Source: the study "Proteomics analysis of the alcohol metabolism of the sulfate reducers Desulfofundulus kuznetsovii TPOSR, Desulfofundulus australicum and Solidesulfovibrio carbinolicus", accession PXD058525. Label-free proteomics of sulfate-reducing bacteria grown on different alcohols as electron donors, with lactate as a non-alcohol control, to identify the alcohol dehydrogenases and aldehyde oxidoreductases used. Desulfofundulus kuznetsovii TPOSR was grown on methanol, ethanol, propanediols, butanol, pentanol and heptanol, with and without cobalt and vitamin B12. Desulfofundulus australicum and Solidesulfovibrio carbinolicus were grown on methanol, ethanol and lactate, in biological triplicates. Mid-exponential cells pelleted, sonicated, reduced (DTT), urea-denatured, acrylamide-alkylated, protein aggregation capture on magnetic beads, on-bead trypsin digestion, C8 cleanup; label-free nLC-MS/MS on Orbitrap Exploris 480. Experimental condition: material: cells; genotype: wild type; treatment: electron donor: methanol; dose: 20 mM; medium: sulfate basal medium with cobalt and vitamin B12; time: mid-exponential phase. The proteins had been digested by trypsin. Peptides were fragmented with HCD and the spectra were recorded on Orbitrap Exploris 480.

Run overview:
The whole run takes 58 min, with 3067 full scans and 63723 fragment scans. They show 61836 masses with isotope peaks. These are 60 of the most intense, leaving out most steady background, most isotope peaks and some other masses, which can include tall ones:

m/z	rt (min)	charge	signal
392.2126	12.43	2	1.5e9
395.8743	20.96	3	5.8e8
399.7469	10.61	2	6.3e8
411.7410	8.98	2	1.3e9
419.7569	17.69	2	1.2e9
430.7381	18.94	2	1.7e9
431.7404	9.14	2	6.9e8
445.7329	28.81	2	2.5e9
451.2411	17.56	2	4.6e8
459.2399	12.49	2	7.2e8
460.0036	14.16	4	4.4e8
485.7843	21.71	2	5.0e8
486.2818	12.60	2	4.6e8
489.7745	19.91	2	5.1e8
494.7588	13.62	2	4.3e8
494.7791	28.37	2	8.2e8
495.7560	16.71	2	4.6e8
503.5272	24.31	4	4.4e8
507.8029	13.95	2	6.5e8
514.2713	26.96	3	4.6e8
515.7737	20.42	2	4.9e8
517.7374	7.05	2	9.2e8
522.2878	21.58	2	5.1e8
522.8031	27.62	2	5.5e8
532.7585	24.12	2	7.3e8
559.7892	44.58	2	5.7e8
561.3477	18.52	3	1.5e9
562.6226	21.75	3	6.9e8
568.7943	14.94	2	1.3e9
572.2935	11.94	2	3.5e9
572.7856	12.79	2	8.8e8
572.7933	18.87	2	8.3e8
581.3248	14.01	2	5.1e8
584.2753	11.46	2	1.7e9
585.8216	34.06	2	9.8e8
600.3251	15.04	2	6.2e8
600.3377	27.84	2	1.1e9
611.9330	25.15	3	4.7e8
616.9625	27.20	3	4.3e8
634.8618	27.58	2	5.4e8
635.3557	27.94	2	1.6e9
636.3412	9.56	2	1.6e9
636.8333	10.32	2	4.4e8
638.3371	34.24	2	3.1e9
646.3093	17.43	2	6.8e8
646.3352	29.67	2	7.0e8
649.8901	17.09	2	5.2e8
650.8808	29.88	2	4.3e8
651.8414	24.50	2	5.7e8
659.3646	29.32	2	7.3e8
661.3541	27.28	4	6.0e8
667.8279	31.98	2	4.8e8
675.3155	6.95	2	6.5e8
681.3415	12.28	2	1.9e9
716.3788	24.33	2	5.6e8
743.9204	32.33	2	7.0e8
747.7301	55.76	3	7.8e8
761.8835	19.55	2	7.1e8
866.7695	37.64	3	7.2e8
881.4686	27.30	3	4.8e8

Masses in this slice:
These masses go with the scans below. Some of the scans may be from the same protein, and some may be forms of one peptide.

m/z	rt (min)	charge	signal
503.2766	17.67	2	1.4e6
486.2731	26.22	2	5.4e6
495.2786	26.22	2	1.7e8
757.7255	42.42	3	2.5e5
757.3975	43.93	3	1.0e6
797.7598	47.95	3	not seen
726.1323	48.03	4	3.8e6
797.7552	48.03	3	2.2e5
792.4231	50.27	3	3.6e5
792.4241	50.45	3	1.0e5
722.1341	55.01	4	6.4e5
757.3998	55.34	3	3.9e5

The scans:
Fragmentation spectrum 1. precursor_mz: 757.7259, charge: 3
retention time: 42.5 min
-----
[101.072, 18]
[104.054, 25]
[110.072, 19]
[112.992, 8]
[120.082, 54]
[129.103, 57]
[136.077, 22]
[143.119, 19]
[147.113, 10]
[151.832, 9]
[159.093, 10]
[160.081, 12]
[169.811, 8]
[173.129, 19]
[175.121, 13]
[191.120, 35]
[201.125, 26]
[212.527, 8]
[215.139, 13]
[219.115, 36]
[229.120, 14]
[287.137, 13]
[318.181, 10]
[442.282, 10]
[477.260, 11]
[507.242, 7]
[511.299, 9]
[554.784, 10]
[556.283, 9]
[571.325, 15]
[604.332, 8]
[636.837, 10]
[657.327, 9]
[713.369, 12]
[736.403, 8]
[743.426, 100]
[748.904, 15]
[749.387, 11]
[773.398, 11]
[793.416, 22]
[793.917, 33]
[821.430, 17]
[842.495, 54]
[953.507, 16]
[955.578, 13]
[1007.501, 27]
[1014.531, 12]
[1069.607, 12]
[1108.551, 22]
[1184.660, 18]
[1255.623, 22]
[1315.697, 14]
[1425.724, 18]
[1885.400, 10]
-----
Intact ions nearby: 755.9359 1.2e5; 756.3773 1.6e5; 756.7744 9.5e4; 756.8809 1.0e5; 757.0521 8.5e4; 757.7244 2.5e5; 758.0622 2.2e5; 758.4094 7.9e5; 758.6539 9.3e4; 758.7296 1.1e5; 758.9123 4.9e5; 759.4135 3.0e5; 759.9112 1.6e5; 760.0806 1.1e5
What each peak is: 101.072: imm Q | 110.072: imm H | 120.082: imm F | 129.103: y1-H2O+ | 136.077: imm Y | 147.113: y1+ | 191.120: a2+ | 219.115: b2+ | 287.137: int(TGQ) | 318.181: b3+ | 511.299: y5+ | 554.784: y10++ | 713.369: y13++ | 821.430: y7+ | 1007.501: y9+ | 1108.551: y10+ | 1255.623: y11+ | 1425.724: y13+
Peptide call: AFVETGQLGIFTN[+0.9840]AYFLGGHK, 85%
Source protein: Periplasmic [NiFe] hydrogenase large subunit (C3Y92_13770, A0A4V0YR16, Solidesulfovibrio carbinolicus)

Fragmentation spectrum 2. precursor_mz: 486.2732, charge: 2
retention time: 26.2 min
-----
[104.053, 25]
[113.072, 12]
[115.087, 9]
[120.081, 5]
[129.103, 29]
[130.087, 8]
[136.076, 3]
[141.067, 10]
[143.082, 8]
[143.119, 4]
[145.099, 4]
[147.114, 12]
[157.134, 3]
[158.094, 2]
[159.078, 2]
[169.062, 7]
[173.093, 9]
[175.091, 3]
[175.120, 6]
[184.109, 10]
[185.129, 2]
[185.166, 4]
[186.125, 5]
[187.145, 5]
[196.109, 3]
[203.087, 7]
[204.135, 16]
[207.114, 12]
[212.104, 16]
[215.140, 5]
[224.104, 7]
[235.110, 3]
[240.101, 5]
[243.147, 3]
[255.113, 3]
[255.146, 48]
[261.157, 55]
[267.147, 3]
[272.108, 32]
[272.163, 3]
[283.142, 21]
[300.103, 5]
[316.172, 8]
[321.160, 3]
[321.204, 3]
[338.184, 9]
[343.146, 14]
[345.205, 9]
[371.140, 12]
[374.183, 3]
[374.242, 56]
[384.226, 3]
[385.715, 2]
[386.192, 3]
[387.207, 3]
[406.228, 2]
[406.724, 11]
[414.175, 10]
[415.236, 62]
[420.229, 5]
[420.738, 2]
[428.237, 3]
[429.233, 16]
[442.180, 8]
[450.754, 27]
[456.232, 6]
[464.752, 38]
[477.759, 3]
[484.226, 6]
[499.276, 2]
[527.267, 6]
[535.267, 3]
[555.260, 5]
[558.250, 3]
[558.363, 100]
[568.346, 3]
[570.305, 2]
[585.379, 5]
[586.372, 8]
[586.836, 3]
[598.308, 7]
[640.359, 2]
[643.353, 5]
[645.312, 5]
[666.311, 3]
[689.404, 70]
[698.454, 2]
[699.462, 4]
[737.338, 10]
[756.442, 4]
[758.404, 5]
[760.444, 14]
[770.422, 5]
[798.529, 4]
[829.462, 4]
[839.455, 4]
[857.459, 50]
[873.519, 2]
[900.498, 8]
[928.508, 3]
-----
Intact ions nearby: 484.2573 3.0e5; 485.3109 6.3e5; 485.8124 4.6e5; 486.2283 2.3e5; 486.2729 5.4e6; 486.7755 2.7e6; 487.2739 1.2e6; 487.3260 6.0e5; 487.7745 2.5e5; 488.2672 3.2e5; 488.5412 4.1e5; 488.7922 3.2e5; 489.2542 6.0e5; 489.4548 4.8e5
What each peak is: 104.053: imm M | 113.072: int(AS[-18.0106]-CO) | 115.087: a2+ | 129.103: y1-H2O+ | 130.087: y1-NH3+ | 141.067: int(AS[-18.0106]) | 143.082: b2+ | 147.114: y1+ | 157.134: int(AI-CO) | 175.091: int(AM-CO) | 184.109: a3+ | 185.129: int(AI) | 186.125: y2-H2O+ | 203.087: int(AM) | 204.135: y2+ | 212.104: b3+ | 243.147: y3-H2O+ | 255.146: a4+ | 261.157: y3+ | 272.108: int(S[-18.0106]AM) | 283.142: b4+ | 316.172: int(MAI) | 343.146: int(AS[-18.0106]AM) | 345.205: y7++ | 374.242: y4+ | 387.207: int(AMAI) | 406.228: y9-H2O++ | 406.724: y9-NH3++ | 415.236: y9++ | 450.754: y10++ | 477.759: precursor-NH3++ | 558.363: y6+ | 598.308: b7+ | 689.404: y7+ | 760.444: y8+ | 829.462: y9+ | 900.498: y10+
Peptide call: AAS[-18.0106]AMAILGGK, 90%
Source protein: Periplasmic [NiFe] hydrogenase large subunit (C3Y92_13770, A0A4V0YR16, Solidesulfovibrio carbinolicus)

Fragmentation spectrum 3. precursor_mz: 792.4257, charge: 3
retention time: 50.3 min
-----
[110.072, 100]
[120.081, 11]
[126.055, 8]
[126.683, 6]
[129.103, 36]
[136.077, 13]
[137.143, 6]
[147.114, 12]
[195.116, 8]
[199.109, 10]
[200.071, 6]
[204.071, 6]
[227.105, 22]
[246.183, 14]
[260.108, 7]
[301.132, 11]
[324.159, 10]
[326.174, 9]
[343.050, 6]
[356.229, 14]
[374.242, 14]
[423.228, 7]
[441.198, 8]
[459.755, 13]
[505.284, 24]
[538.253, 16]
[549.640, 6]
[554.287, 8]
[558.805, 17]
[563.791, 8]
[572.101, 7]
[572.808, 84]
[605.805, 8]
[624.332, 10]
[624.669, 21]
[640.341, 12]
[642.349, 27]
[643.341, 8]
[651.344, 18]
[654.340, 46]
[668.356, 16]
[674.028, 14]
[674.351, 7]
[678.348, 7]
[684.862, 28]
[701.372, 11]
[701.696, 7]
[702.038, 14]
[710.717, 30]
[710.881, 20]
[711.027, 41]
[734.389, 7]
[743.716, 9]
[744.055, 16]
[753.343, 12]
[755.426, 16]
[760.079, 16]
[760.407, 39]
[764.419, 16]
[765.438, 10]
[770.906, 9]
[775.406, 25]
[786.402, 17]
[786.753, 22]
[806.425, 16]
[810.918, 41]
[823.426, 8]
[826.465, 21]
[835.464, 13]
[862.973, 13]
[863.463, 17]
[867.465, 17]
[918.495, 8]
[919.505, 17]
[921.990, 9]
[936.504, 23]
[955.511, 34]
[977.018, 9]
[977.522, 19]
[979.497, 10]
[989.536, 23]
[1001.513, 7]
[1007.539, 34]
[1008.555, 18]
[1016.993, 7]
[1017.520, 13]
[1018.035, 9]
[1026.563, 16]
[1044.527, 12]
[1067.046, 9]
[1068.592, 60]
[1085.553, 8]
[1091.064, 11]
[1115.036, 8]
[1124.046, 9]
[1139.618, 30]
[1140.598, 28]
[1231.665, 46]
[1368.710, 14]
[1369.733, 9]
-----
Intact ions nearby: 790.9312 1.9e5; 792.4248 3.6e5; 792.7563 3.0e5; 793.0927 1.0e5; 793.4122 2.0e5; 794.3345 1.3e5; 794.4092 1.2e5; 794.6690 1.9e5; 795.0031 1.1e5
What each peak is: 110.072: imm H | 129.103: y1-H2O+ | 136.077: imm Y | 147.114: y1+ | 195.116: b2+ | 199.109: int(PE-CO) | 227.105: int(PE) | 246.183: y2+ | 260.108: int(MQ) | 301.132: int(HY) | 324.159: b3+ | 326.174: int(PEV) | 356.229: y3-H2O+ | 374.242: y3+ | 423.228: b4+ | 441.198: int(PEVD) | 505.284: y4+ | 538.253: b5+ | 554.287: int(PEVDL) | 563.791: b11-H2O++ | 572.808: b11++ | 642.349: y5+ | 651.344: b6+ | 654.340: b12++ | 684.862: y11++ | 710.881: b13++ | 755.426: y6+ | 760.079: y20+++ | 760.407: y20+++ isotope | 764.419: b7+ | 770.906: y13++ | 775.406: b14++ | 786.753: precursor-NH3+++ | 806.425: y14++ | 810.918: b15++ | 826.465: y7+ | 835.464: b8+ | 862.973: y15++ | 867.465: b16++ | 918.495: b9-H2O+ | 919.505: y16++ | 936.504: b9+ | 955.511: y8+ | 977.018: y17++ | 977.522: y17++ isotope | 989.536: b10-H2O+ | 1001.513: b18++ | 1007.539: b10+ | 1018.035: y18-NH3++ | 1026.563: y18++ | 1068.592: y9+ | 1091.064: y19++ | 1139.618: y20++ | 1231.665: y10+ | 1368.710: y11+
Peptide call: PPEVDLIATAHYLEALHMQVK, 99%
Source protein: Periplasmic [NiFe] hydrogenase large subunit (C3Y92_13770, A0A4V0YR16, Solidesulfovibrio carbinolicus)

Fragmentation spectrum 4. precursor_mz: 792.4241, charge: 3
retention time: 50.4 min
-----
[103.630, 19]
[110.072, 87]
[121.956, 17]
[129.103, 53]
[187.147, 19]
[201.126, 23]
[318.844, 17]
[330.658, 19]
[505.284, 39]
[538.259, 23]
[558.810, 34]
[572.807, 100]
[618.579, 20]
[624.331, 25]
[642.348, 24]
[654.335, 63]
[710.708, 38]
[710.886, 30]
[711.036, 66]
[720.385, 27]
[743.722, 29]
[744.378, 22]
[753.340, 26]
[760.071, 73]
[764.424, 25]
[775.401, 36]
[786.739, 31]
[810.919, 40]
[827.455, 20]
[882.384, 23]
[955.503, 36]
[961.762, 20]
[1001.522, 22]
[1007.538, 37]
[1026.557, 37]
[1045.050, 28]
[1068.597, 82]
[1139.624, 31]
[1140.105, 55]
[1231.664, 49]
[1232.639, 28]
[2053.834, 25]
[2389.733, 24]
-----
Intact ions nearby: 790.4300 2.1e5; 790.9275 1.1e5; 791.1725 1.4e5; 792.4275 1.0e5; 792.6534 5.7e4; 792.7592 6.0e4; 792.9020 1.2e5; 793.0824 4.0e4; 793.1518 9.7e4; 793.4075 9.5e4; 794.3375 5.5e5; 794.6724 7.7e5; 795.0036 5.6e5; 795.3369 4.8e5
The same precursor as scan 3 and at about the same time. The peaks in common include that scan's y4+, y5+, y8+, y9+, y10+, y18++, y20++ and y20+++.
What each peak is: 110.072: imm H | 129.103: y1-H2O+ | 505.284: y4+ | 538.259: b5+ | 572.807: b11++ | 642.348: y5+ | 654.335: b12++ | 710.886: b13++ | 720.385: y12++ | 760.071: y20+++ | 764.424: b7+ | 775.401: b14++ | 786.739: precursor-NH3+++ | 810.919: b15++ | 955.503: y8+ | 1001.522: b18++ | 1007.538: b10+ | 1026.557: y18++ | 1068.597: y9+ | 1139.624: y20++ | 1231.664: y10+
Peptide call: PPEVDLIATAHYLEALHMQVK, 99%
Source protein: Periplasmic [NiFe] hydrogenase large subunit (C3Y92_13770, A0A4V0YR16, Solidesulfovibrio carbinolicus)

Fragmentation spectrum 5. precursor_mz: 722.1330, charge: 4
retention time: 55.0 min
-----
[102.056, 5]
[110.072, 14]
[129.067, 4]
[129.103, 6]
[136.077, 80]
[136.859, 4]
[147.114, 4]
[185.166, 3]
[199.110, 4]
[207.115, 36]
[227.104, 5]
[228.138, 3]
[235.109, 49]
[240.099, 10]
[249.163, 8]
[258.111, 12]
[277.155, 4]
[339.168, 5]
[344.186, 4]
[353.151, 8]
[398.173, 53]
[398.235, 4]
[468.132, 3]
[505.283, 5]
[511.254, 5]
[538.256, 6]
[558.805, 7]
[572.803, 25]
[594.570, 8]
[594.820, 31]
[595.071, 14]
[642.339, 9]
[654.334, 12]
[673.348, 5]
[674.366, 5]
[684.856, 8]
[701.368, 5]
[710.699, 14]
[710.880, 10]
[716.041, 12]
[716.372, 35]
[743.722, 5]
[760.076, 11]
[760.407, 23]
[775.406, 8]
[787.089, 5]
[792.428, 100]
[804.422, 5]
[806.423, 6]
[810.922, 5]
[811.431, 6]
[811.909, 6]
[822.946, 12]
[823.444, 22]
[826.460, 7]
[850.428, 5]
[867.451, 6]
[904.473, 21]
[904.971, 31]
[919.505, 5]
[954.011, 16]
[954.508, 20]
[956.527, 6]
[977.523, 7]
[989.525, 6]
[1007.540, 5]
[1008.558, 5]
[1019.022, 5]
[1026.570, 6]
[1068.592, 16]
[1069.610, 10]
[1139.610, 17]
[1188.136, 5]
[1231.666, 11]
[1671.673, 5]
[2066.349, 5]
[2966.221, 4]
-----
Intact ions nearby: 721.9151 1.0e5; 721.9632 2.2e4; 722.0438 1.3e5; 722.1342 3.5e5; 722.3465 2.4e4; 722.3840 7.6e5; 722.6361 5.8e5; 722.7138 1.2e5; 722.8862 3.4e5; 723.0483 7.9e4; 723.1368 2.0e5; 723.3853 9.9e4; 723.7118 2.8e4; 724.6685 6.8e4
Compared with scan 3, the neutral mass is about 510.25 Da heavier. The peaks in common include that scan's y9+, y10+, y11++, y14++, y16++, y18++, y20++ and y20+++.
What each peak is: 102.056: imm E | 110.072: imm H | 129.103: y1-H2O+ | 136.077: imm Y | 147.114: y1+ | 199.110: int(PE-CO) | 207.115: a2+ | 227.104: int(PE) | 228.138: int(QV) | 235.109: b2+ | 249.163: int(YL-CO) | 277.155: int(YL) | 398.173: b3+ | 505.283: y4+ | 511.254: b4+ | 538.256: int(PPEVD) | 642.339: y5+ | 684.856: y11++ | 760.076: y20+++ | 760.407: y20+++ isotope | 792.428: y21+++ | 806.423: y14++ | 826.460: y7+ | 919.505: y16++ | 1026.570: y18++ | 1068.592: y9+ | 1139.610: y20++ | 1188.136: y21++ | 1231.666: y10+
Peptide call: AYYLPPEVDLIATAHYLEALHMQVK, 99%
Source protein: Periplasmic [NiFe] hydrogenase large subunit (C3Y92_13770, A0A4V0YR16, Solidesulfovibrio carbinolicus)

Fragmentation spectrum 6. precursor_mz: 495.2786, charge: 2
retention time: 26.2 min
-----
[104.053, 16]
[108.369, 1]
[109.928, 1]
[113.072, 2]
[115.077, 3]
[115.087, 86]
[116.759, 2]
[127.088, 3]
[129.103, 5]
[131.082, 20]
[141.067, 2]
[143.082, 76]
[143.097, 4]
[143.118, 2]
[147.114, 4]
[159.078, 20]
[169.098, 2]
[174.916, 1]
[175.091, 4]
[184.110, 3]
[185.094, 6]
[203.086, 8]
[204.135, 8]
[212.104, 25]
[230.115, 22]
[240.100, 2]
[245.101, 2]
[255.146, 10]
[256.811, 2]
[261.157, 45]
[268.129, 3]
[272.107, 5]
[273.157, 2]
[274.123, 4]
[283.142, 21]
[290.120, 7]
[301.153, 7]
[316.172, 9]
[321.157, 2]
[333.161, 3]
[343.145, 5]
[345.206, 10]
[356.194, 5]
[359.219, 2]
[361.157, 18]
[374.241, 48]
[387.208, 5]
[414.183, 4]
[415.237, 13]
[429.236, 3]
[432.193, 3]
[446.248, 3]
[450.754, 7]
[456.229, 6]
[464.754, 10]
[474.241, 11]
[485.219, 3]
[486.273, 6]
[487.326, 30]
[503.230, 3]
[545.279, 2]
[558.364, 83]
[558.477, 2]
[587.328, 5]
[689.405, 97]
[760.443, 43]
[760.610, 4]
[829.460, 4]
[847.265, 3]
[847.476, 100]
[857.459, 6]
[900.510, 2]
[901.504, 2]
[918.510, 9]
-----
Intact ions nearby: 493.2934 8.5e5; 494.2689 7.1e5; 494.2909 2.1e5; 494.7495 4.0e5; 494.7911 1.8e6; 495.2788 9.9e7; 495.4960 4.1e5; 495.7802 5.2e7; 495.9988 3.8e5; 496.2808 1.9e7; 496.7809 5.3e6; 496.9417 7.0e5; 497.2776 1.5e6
Compared with scan 2, this peptide measures about 18.01 Da heavier. Recurring here: that scan's y1+, y2+, y3+, y4+, y6+, y7+, y7++ and y8+. Shifted by that mass: that scan's b3+ to 230.115, b4+ to 301.153, y9+ to 847.476, y10+ to 918.510.
What each peak is: 104.053: imm M | 115.087: a2+ | 129.103: y1-H2O+ | 131.082: int(AS-CO) | 141.067: int(AS-H2O) | 143.082: b2+ | 147.114: y1+ | 159.078: int(AS) | 175.091: int(AM-CO) | 203.086: int(AM) | 204.135: y2+ | 212.104: b3-H2O+ | 230.115: b3+ | 261.157: y3+ | 272.107: int(SAM-H2O) | 273.157: a4+ | 274.123: int(AMA) | 283.142: b4-H2O+ | 290.120: int(SAM) | 301.153: b4+ | 316.172: int(MAI) | 345.206: y7++ | 361.157: int(ASAM) | 374.241: y4+ | 387.208: int(AMAI) | 414.183: b5-H2O+ | 415.237: y9-H2O++ | 432.193: b5+ | 450.754: y10-H2O++ | 485.219: b6-H2O+ | 486.273: precursor-H2O++ | 487.326: y5+ | 503.230: b6+ | 558.364: y6+ | 689.405: y7+ | 760.443: y8+ | 829.460: y9-H2O+ | 847.476: y9+ | 900.510: y10-H2O+ | 918.510: y10+
Peptide call: AASAMAILGGK, 99%
Source protein: Periplasmic [NiFe] hydrogenase large subunit (C3Y92_13770, A0A4V0YR16, Solidesulfovibrio carbinolicus)

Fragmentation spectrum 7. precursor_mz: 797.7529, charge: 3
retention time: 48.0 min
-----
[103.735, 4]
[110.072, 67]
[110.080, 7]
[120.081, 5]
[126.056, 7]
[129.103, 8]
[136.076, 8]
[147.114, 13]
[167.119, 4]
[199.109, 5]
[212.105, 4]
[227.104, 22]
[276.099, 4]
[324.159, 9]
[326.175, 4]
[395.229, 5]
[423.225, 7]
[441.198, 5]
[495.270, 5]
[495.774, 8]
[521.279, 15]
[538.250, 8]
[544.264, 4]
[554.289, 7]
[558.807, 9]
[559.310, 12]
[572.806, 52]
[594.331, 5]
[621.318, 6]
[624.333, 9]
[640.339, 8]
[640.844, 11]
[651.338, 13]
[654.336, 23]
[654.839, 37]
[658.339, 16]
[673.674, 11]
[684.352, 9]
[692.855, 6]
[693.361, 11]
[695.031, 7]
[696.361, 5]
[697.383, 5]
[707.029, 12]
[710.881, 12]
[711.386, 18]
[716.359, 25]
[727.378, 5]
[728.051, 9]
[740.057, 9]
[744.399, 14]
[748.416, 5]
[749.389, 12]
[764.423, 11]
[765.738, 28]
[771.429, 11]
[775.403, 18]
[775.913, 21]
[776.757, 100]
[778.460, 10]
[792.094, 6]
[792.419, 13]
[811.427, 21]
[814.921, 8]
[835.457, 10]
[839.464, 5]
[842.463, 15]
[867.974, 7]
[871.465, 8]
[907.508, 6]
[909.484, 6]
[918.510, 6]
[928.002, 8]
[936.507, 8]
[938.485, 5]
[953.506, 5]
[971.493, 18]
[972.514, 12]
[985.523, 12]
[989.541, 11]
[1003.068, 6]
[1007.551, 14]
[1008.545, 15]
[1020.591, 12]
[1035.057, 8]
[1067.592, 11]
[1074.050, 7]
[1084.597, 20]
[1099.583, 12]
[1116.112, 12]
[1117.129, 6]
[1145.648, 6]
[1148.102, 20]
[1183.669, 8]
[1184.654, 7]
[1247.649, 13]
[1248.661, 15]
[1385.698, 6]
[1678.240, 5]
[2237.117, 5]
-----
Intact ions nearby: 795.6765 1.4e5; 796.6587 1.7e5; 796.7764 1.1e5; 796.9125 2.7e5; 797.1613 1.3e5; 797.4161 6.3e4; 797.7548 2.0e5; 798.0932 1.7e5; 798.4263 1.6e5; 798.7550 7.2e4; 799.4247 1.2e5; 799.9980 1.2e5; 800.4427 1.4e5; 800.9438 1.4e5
Compared with scan 3, this peptide measures about 15.98 Da heavier. Recurring here: scan 3's b8+, b9+, b10+, b11++, b12++, b13++, b14++ and y1+. Moved by the same mass: scan 3's y5+ to 658.339, y7+ to 842.463, y8+ to 971.493, y9+ to 1084.597, y10+ to 1247.649.
What each peak is: 110.072: imm H | 129.103: y1-H2O+ | 136.076: imm Y | 147.114: y1+ | 167.119: a2+ | 324.159: b3+ | 326.175: int(PEV) | 395.229: a4+ | 423.225: b4+ | 441.198: int(PEVD) | 521.279: y4+ | 538.250: b5+ | 554.289: int(PEVDL) | 572.806: b11++ | 624.333: y10++ | 651.338: b6+ | 654.336: b12++ | 654.839: b12++ isotope | 658.339: y5+ | 684.352: y11-NH3++ | 692.855: y11++ | 710.881: b13++ | 711.386: b13++ isotope | 764.423: b7+ | 771.429: y6+ | 775.403: b14++ | 778.460: y7-CH4SO+ | 792.094: precursor-NH3+++ | 835.457: b8+ | 842.463: y7+ | 907.508: y8-CH4SO+ | 918.510: b9-H2O+ | 936.507: b9+ | 953.506: y8-H2O+ | 971.493: y8+ | 989.541: b10-H2O+ | 1007.551: b10+ | 1020.591: y9-CH4SO+ | 1084.597: y9+ | 1247.649: y10+ | 1248.661: y10+ isotope
Peptide call: PPEVDLIATAHYLEALHM[+15.9949]QVK, 98%
Source protein: Periplasmic [NiFe] hydrogenase large subunit (C3Y92_13770, A0A4V0YR16, Solidesulfovibrio carbinolicus)

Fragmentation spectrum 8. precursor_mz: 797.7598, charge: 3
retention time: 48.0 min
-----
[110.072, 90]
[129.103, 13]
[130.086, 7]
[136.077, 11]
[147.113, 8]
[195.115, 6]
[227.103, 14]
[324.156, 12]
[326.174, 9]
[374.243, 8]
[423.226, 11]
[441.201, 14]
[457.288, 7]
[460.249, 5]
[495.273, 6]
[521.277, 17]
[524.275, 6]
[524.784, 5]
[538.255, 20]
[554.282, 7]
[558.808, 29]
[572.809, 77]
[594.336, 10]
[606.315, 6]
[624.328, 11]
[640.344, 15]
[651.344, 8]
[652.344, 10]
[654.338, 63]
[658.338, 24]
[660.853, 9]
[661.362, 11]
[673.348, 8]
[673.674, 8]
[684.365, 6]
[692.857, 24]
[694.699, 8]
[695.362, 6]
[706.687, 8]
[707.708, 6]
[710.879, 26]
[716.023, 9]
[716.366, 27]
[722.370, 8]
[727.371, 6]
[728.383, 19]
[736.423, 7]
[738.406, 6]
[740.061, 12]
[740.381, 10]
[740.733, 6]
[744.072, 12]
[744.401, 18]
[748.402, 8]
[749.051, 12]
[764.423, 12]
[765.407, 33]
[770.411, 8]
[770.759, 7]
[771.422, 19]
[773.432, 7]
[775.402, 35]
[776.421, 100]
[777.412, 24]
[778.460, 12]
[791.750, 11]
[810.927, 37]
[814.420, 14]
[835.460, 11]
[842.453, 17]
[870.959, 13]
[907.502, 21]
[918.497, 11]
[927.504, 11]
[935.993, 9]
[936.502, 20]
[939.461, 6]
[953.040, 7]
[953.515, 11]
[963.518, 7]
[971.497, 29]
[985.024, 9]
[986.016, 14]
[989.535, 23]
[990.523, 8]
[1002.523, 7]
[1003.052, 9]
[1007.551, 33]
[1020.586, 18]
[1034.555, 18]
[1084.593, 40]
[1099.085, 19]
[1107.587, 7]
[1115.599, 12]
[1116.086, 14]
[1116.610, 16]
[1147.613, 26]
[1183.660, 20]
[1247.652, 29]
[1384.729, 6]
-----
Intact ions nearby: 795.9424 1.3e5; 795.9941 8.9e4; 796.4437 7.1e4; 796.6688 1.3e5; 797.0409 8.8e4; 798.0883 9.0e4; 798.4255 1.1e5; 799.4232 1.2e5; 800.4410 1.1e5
Same precursor as scan 7 and at about the same time. Shared peaks include scan 7's y5+, y6+, y7+, y8+, y9+, y10+, y10++ and y11++.
What each peak is: 110.072: imm H | 129.103: y1-H2O+ | 130.086: y1-NH3+ | 136.077: imm Y | 147.113: y1+ | 195.115: b2+ | 227.103: int(PE) | 324.156: b3+ | 326.174: int(PEV) | 374.243: y3+ | 423.226: b4+ | 441.201: int(PEVD) | 521.277: y4+ | 538.255: b5+ | 554.282: int(PEVDL) | 572.809: b11++ | 594.336: y5-CH4SO+ | 624.328: y10++ | 651.344: b6+ | 654.338: b12++ | 658.338: y5+ | 692.857: y11++ | 710.879: b13++ | 728.383: y12++ | 736.423: a7+ | 764.423: b7+ | 765.407: y20+++ | 771.422: y6+ | 775.402: b14++ | 776.421: precursor-CH4SO+++ | 778.460: y7-CH4SO+ | 791.750: precursor-H2O+++ | 810.927: b15++ | 814.420: y14++ | 835.460: b8+ | 842.453: y7+ | 870.959: y15++ | 907.502: y8-CH4SO+ | 918.497: b9-H2O+ | 927.504: y16++ | 935.993: b17++ | 936.502: b9+ | 971.497: y8+ | 985.024: y17++ | 989.535: b10-H2O+ | 1007.551: b10+ | 1020.586: y9-CH4SO+ | 1034.555: y18++ | 1084.593: y9+ | 1099.085: y19++ | 1115.599: y20-CH4SO++ | 1147.613: y20++ | 1183.660: y10-CH4SO+ | 1247.652: y10+ | 1384.729: y11+
Peptide call: PPEVDLIATAHYLEALHM[+15.9949]QVK, 99%
Source protein: Periplasmic [NiFe] hydrogenase large subunit (C3Y92_13770, A0A4V0YR16, Solidesulfovibrio carbinolicus)

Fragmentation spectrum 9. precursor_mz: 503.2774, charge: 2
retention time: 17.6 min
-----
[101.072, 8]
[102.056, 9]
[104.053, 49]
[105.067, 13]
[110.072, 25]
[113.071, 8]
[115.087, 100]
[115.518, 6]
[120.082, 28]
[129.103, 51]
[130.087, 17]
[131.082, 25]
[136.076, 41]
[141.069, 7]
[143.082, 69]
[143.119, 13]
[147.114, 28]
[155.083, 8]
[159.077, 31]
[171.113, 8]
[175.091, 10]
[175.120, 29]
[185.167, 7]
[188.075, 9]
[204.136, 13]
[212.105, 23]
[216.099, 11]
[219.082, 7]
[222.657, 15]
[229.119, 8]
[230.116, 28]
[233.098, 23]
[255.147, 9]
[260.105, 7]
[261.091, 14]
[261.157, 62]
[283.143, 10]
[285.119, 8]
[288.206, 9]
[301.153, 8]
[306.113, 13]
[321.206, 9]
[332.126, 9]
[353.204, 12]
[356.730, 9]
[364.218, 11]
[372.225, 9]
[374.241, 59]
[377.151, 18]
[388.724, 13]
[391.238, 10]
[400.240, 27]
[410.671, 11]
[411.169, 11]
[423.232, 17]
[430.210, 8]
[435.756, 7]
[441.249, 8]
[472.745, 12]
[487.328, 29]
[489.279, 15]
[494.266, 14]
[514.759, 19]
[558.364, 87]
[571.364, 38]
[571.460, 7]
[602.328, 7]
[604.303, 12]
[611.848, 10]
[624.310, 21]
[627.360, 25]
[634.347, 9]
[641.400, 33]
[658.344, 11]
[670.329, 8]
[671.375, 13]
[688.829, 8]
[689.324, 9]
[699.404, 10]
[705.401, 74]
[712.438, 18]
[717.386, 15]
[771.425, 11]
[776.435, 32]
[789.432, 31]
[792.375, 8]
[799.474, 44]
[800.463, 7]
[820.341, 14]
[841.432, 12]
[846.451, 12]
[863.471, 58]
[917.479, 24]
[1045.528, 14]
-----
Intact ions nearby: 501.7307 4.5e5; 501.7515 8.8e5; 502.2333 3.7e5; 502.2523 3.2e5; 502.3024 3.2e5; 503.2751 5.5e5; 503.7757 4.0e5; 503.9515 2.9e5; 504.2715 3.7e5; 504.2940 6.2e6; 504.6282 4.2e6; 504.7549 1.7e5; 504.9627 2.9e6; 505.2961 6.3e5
Relative to scan 6, the neutral mass is about 16.00 Da heavier. Shared peaks include scan 6's b3+, b4+, y1+, y2+, y3+, y4+, y5+ and y6+. Shifted by that mass, divided by the ion's charge: that scan's y7+ to 705.401, y7++ to 353.204, y8+ to 776.435, y9+ to 863.471.
What each peak is: 104.053: imm M | 115.087: a2+ | 129.103: y1-H2O+ | 130.087: y1-NH3+ | 131.082: int(AS-CO) | 143.082: b2+ | 143.119: int(LG-CO) | 147.114: y1+ | 159.077: int(AS) | 171.113: int(LG) | 204.136: y2+ | 212.105: b3-H2O+ | 219.082: int(AM[+15.9949]) | 230.116: b3+ | 261.157: y3+ | 283.143: b4-H2O+ | 301.153: b4+ | 306.113: int(SAM[+15.9949]) | 321.206: y7-CH4SO++ | 353.204: y7++ | 374.241: y4+ | 377.151: int(ASAM[+15.9949]) | 388.724: y8++ | 423.232: y9-H2O++ | 487.328: y5+ | 494.266: precursor-H2O++ | 558.364: y6+ | 641.400: y7-CH4SO+ | 705.401: y7+ | 712.438: y8-CH4SO+ | 776.435: y8+ | 799.474: y9-CH4SO+ | 841.432: b10-H2O+ | 846.451: y9-NH3+ | 863.471: y9+ | 917.479: y10-NH3+
Peptide call: AASAM[+15.9949]AILGGK, 99%
Source protein: Periplasmic [NiFe] hydrogenase large subunit (C3Y92_13770, A0A4V0YR16, Solidesulfovibrio carbinolicus)

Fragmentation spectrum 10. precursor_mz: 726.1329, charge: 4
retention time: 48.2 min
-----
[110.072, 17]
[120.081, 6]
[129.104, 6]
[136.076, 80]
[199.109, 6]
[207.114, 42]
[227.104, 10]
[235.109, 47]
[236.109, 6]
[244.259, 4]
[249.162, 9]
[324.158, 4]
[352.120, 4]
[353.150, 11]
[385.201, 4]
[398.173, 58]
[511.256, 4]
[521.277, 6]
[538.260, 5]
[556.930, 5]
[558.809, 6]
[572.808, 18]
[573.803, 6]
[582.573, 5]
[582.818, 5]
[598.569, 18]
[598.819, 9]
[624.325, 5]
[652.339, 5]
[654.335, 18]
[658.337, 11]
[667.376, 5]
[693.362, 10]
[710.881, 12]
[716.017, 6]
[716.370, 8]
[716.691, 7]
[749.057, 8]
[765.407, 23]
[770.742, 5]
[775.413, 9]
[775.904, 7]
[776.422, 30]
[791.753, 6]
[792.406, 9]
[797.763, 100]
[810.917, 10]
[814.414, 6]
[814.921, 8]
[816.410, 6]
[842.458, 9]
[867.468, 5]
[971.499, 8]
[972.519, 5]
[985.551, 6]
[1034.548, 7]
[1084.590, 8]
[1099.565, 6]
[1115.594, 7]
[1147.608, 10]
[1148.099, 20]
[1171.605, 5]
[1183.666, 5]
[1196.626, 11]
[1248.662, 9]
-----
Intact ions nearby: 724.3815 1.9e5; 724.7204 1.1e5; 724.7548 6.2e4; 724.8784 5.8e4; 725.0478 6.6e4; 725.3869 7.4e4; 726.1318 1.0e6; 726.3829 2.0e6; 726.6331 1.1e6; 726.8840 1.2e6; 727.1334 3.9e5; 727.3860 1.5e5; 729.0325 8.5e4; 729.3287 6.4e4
Relative to scan 5, this peptide measures about 16.00 Da heavier. Recurring here: that scan's b2+, b3+ and b4+. Shifted by that mass, divided by the ion's charge: that scan's y4+ to 521.277, y5+ to 658.337, y7+ to 842.458, y9+ to 1084.590, y14++ to 814.414.
What each peak is: 110.072: imm H | 129.104: y1-H2O+ | 136.076: imm Y | 199.109: int(PE-CO) | 207.114: a2+ | 227.104: int(PE) | 235.109: b2+ | 324.158: int(PPE) | 398.173: b3+ | 511.256: b4+ | 521.277: y4+ | 624.325: y10++ | 658.337: y5+ | 765.407: y20+++ | 797.763: y21+++ | 814.414: y14++ | 814.921: y14++ isotope | 842.458: y7+ | 971.499: y8+ | 1034.548: y18++ | 1084.590: y9+ | 1147.608: y20++
Peptide call: AYYLPPEVDLIATAHYLEALHM[+15.9949]QVK, 99%
Source protein: Periplasmic [NiFe] hydrogenase large subunit (C3Y92_13770, A0A4V0YR16, Solidesulfovibrio carbinolicus)

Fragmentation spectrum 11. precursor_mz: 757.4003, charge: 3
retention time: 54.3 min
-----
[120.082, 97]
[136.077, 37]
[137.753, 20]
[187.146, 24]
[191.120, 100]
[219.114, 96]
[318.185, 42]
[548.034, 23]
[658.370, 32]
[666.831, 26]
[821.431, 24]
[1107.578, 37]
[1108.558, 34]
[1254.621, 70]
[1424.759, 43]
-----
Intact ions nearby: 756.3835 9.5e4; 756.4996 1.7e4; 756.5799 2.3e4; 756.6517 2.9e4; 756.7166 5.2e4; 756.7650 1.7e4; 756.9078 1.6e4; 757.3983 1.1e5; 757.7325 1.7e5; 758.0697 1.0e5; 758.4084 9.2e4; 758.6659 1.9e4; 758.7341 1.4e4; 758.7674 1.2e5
Compared with scan 1, the neutral mass is about 0.98 Da lighter. Recurring here: scan 1's b2+, b3+ and y7+. Shifted by that mass: that scan's y10+ to 1107.578, y11+ to 1254.621, y13+ to 1424.759.
What each peak is: 120.082: imm F | 136.077: imm Y | 191.120: a2+ | 219.114: b2+ | 318.185: b3+ | 658.370: y6+ | 821.431: y7+ | 1107.578: y10+ | 1254.621: y11+ | 1424.759: y13+
Peptide call: AFVETGQLGIFTNAYFLGGHK, 90%
Source protein: Periplasmic [NiFe] hydrogenase large subunit (C3Y92_13770, A0A4V0YR16, Solidesulfovibrio carbinolicus)

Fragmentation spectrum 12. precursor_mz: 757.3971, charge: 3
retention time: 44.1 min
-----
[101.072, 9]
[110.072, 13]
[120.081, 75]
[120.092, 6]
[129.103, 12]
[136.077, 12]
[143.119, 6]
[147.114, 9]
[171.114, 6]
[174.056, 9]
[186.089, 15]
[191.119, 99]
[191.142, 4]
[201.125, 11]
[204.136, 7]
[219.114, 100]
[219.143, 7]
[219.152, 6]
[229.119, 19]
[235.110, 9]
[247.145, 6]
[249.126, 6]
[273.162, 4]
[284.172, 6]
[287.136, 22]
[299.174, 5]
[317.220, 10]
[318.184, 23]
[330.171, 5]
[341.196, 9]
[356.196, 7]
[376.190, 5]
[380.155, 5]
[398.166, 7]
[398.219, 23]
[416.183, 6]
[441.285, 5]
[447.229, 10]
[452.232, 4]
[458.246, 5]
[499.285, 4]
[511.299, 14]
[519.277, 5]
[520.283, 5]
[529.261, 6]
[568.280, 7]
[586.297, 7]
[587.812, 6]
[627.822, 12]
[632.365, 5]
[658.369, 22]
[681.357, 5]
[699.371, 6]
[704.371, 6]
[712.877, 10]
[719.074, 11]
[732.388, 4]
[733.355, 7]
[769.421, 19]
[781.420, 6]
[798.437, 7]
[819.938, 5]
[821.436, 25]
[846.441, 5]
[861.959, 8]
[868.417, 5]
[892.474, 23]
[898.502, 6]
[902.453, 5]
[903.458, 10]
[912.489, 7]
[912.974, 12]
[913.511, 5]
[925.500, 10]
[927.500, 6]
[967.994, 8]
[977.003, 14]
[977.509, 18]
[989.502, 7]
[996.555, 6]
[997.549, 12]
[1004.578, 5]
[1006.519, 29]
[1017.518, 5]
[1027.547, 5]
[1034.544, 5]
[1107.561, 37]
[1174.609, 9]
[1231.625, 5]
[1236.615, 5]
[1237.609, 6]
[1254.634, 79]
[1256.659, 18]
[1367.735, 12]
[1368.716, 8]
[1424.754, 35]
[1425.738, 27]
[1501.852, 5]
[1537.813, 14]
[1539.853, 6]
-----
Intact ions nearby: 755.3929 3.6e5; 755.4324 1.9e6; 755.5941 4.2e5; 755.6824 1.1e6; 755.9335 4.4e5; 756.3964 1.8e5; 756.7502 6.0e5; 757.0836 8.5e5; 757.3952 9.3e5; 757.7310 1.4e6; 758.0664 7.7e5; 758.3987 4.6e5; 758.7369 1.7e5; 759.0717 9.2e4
Same precursor as scan 11, but 10 min earlier. The peaks in common include scan 11's b2+, b3+, y6+, y7+, y10+, y11+ and y13+.
What each peak is: 101.072: imm Q | 110.072: imm H | 120.081: imm F | 129.103: y1-H2O+ | 136.077: imm Y | 143.119: int(LG-CO) | 147.114: y1+ | 171.114: int(LG) | 186.089: int(GQ) | 191.119: a2+ | 201.125: int(VE-CO) | 219.114: b2+ | 219.152: int(FV-CO) | 229.119: int(VE) | 235.110: int(AY) | 247.145: int(FV) | 249.126: int(FT) | 284.172: y2+ | 287.136: int(TGQ) | 299.174: int(GQL) | 318.184: b3+ | 330.171: int(VET) | 341.196: y3+ | 356.196: int(GQLG) | 376.190: int(FVE) | 398.219: y4+ | 416.183: int(ETGQ) | 447.229: b4+ | 511.299: y5+ | 627.822: y11++ | 658.369: y6+ | 704.371: y13-NH3++ | 712.877: y13++ | 733.355: b7+ | 769.421: y14++ | 821.436: y7+ | 846.441: b8+ | 861.959: y16++ | 892.474: y8+ | 903.458: b9+ | 912.489: y17++ | 967.994: y18-H2O++ | 977.003: y18++ | 977.509: y18++ isotope | 989.502: y9-NH3+ | 1006.519: y9+ | 1017.518: y19-H2O++ | 1107.561: y10+ | 1236.615: y11-H2O+ | 1237.609: y11-NH3+ | 1254.634: y11+ | 1367.735: y12+ | 1424.754: y13+ | 1537.813: y14+
Peptide call: AFVETGQLGIFTNAYFLGGHK, 99%
Source protein: Periplasmic [NiFe] hydrogenase large subunit (C3Y92_13770, A0A4V0YR16, Solidesulfovibrio carbinolicus)

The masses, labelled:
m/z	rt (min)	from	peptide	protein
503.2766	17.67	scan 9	AASAM[+15.9949]AILGGK	Periplasmic [NiFe] hydrogenase large subunit (A0A4V0YR16)
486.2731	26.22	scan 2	AAS[-18.0106]AMAILGGK	Periplasmic [NiFe] hydrogenase large subunit (A0A4V0YR16)
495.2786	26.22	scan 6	AASAMAILGGK	Periplasmic [NiFe] hydrogenase large subunit (A0A4V0YR16)
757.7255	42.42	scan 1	AFVETGQLGIFTN[+0.9840]AYFLGGHK	Periplasmic [NiFe] hydrogenase large subunit (A0A4V0YR16)
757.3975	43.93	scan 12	AFVETGQLGIFTNAYFLGGHK	Periplasmic [NiFe] hydrogenase large subunit (A0A4V0YR16)
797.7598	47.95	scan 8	PPEVDLIATAHYLEALHM[+15.9949]QVK	Periplasmic [NiFe] hydrogenase large subunit (A0A4V0YR16)
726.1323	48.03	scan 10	AYYLPPEVDLIATAHYLEALHM[+15.9949]QVK	Periplasmic [NiFe] hydrogenase large subunit (A0A4V0YR16)
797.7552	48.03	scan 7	PPEVDLIATAHYLEALHM[+15.9949]QVK	Periplasmic [NiFe] hydrogenase large subunit (A0A4V0YR16)
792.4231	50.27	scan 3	PPEVDLIATAHYLEALHMQVK	Periplasmic [NiFe] hydrogenase large subunit (A0A4V0YR16)
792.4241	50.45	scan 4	PPEVDLIATAHYLEALHMQVK	Periplasmic [NiFe] hydrogenase large subunit (A0A4V0YR16)
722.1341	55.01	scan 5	AYYLPPEVDLIATAHYLEALHMQVK	Periplasmic [NiFe] hydrogenase large subunit (A0A4V0YR16)
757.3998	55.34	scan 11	AFVETGQLGIFTNAYFLGGHK	Periplasmic [NiFe] hydrogenase large subunit (A0A4V0YR16)

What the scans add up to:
- Scans 1, 2, 3, 4, 5, 6, 7, 8, 9, 10, 11 and 12: 4 peptides of Periplasmic [NiFe] hydrogenase large subunit (C3Y92_13770, A0A4V0YR16, Solidesulfovibrio carbinolicus). These scans cover residues 169-225 of its 564 residues.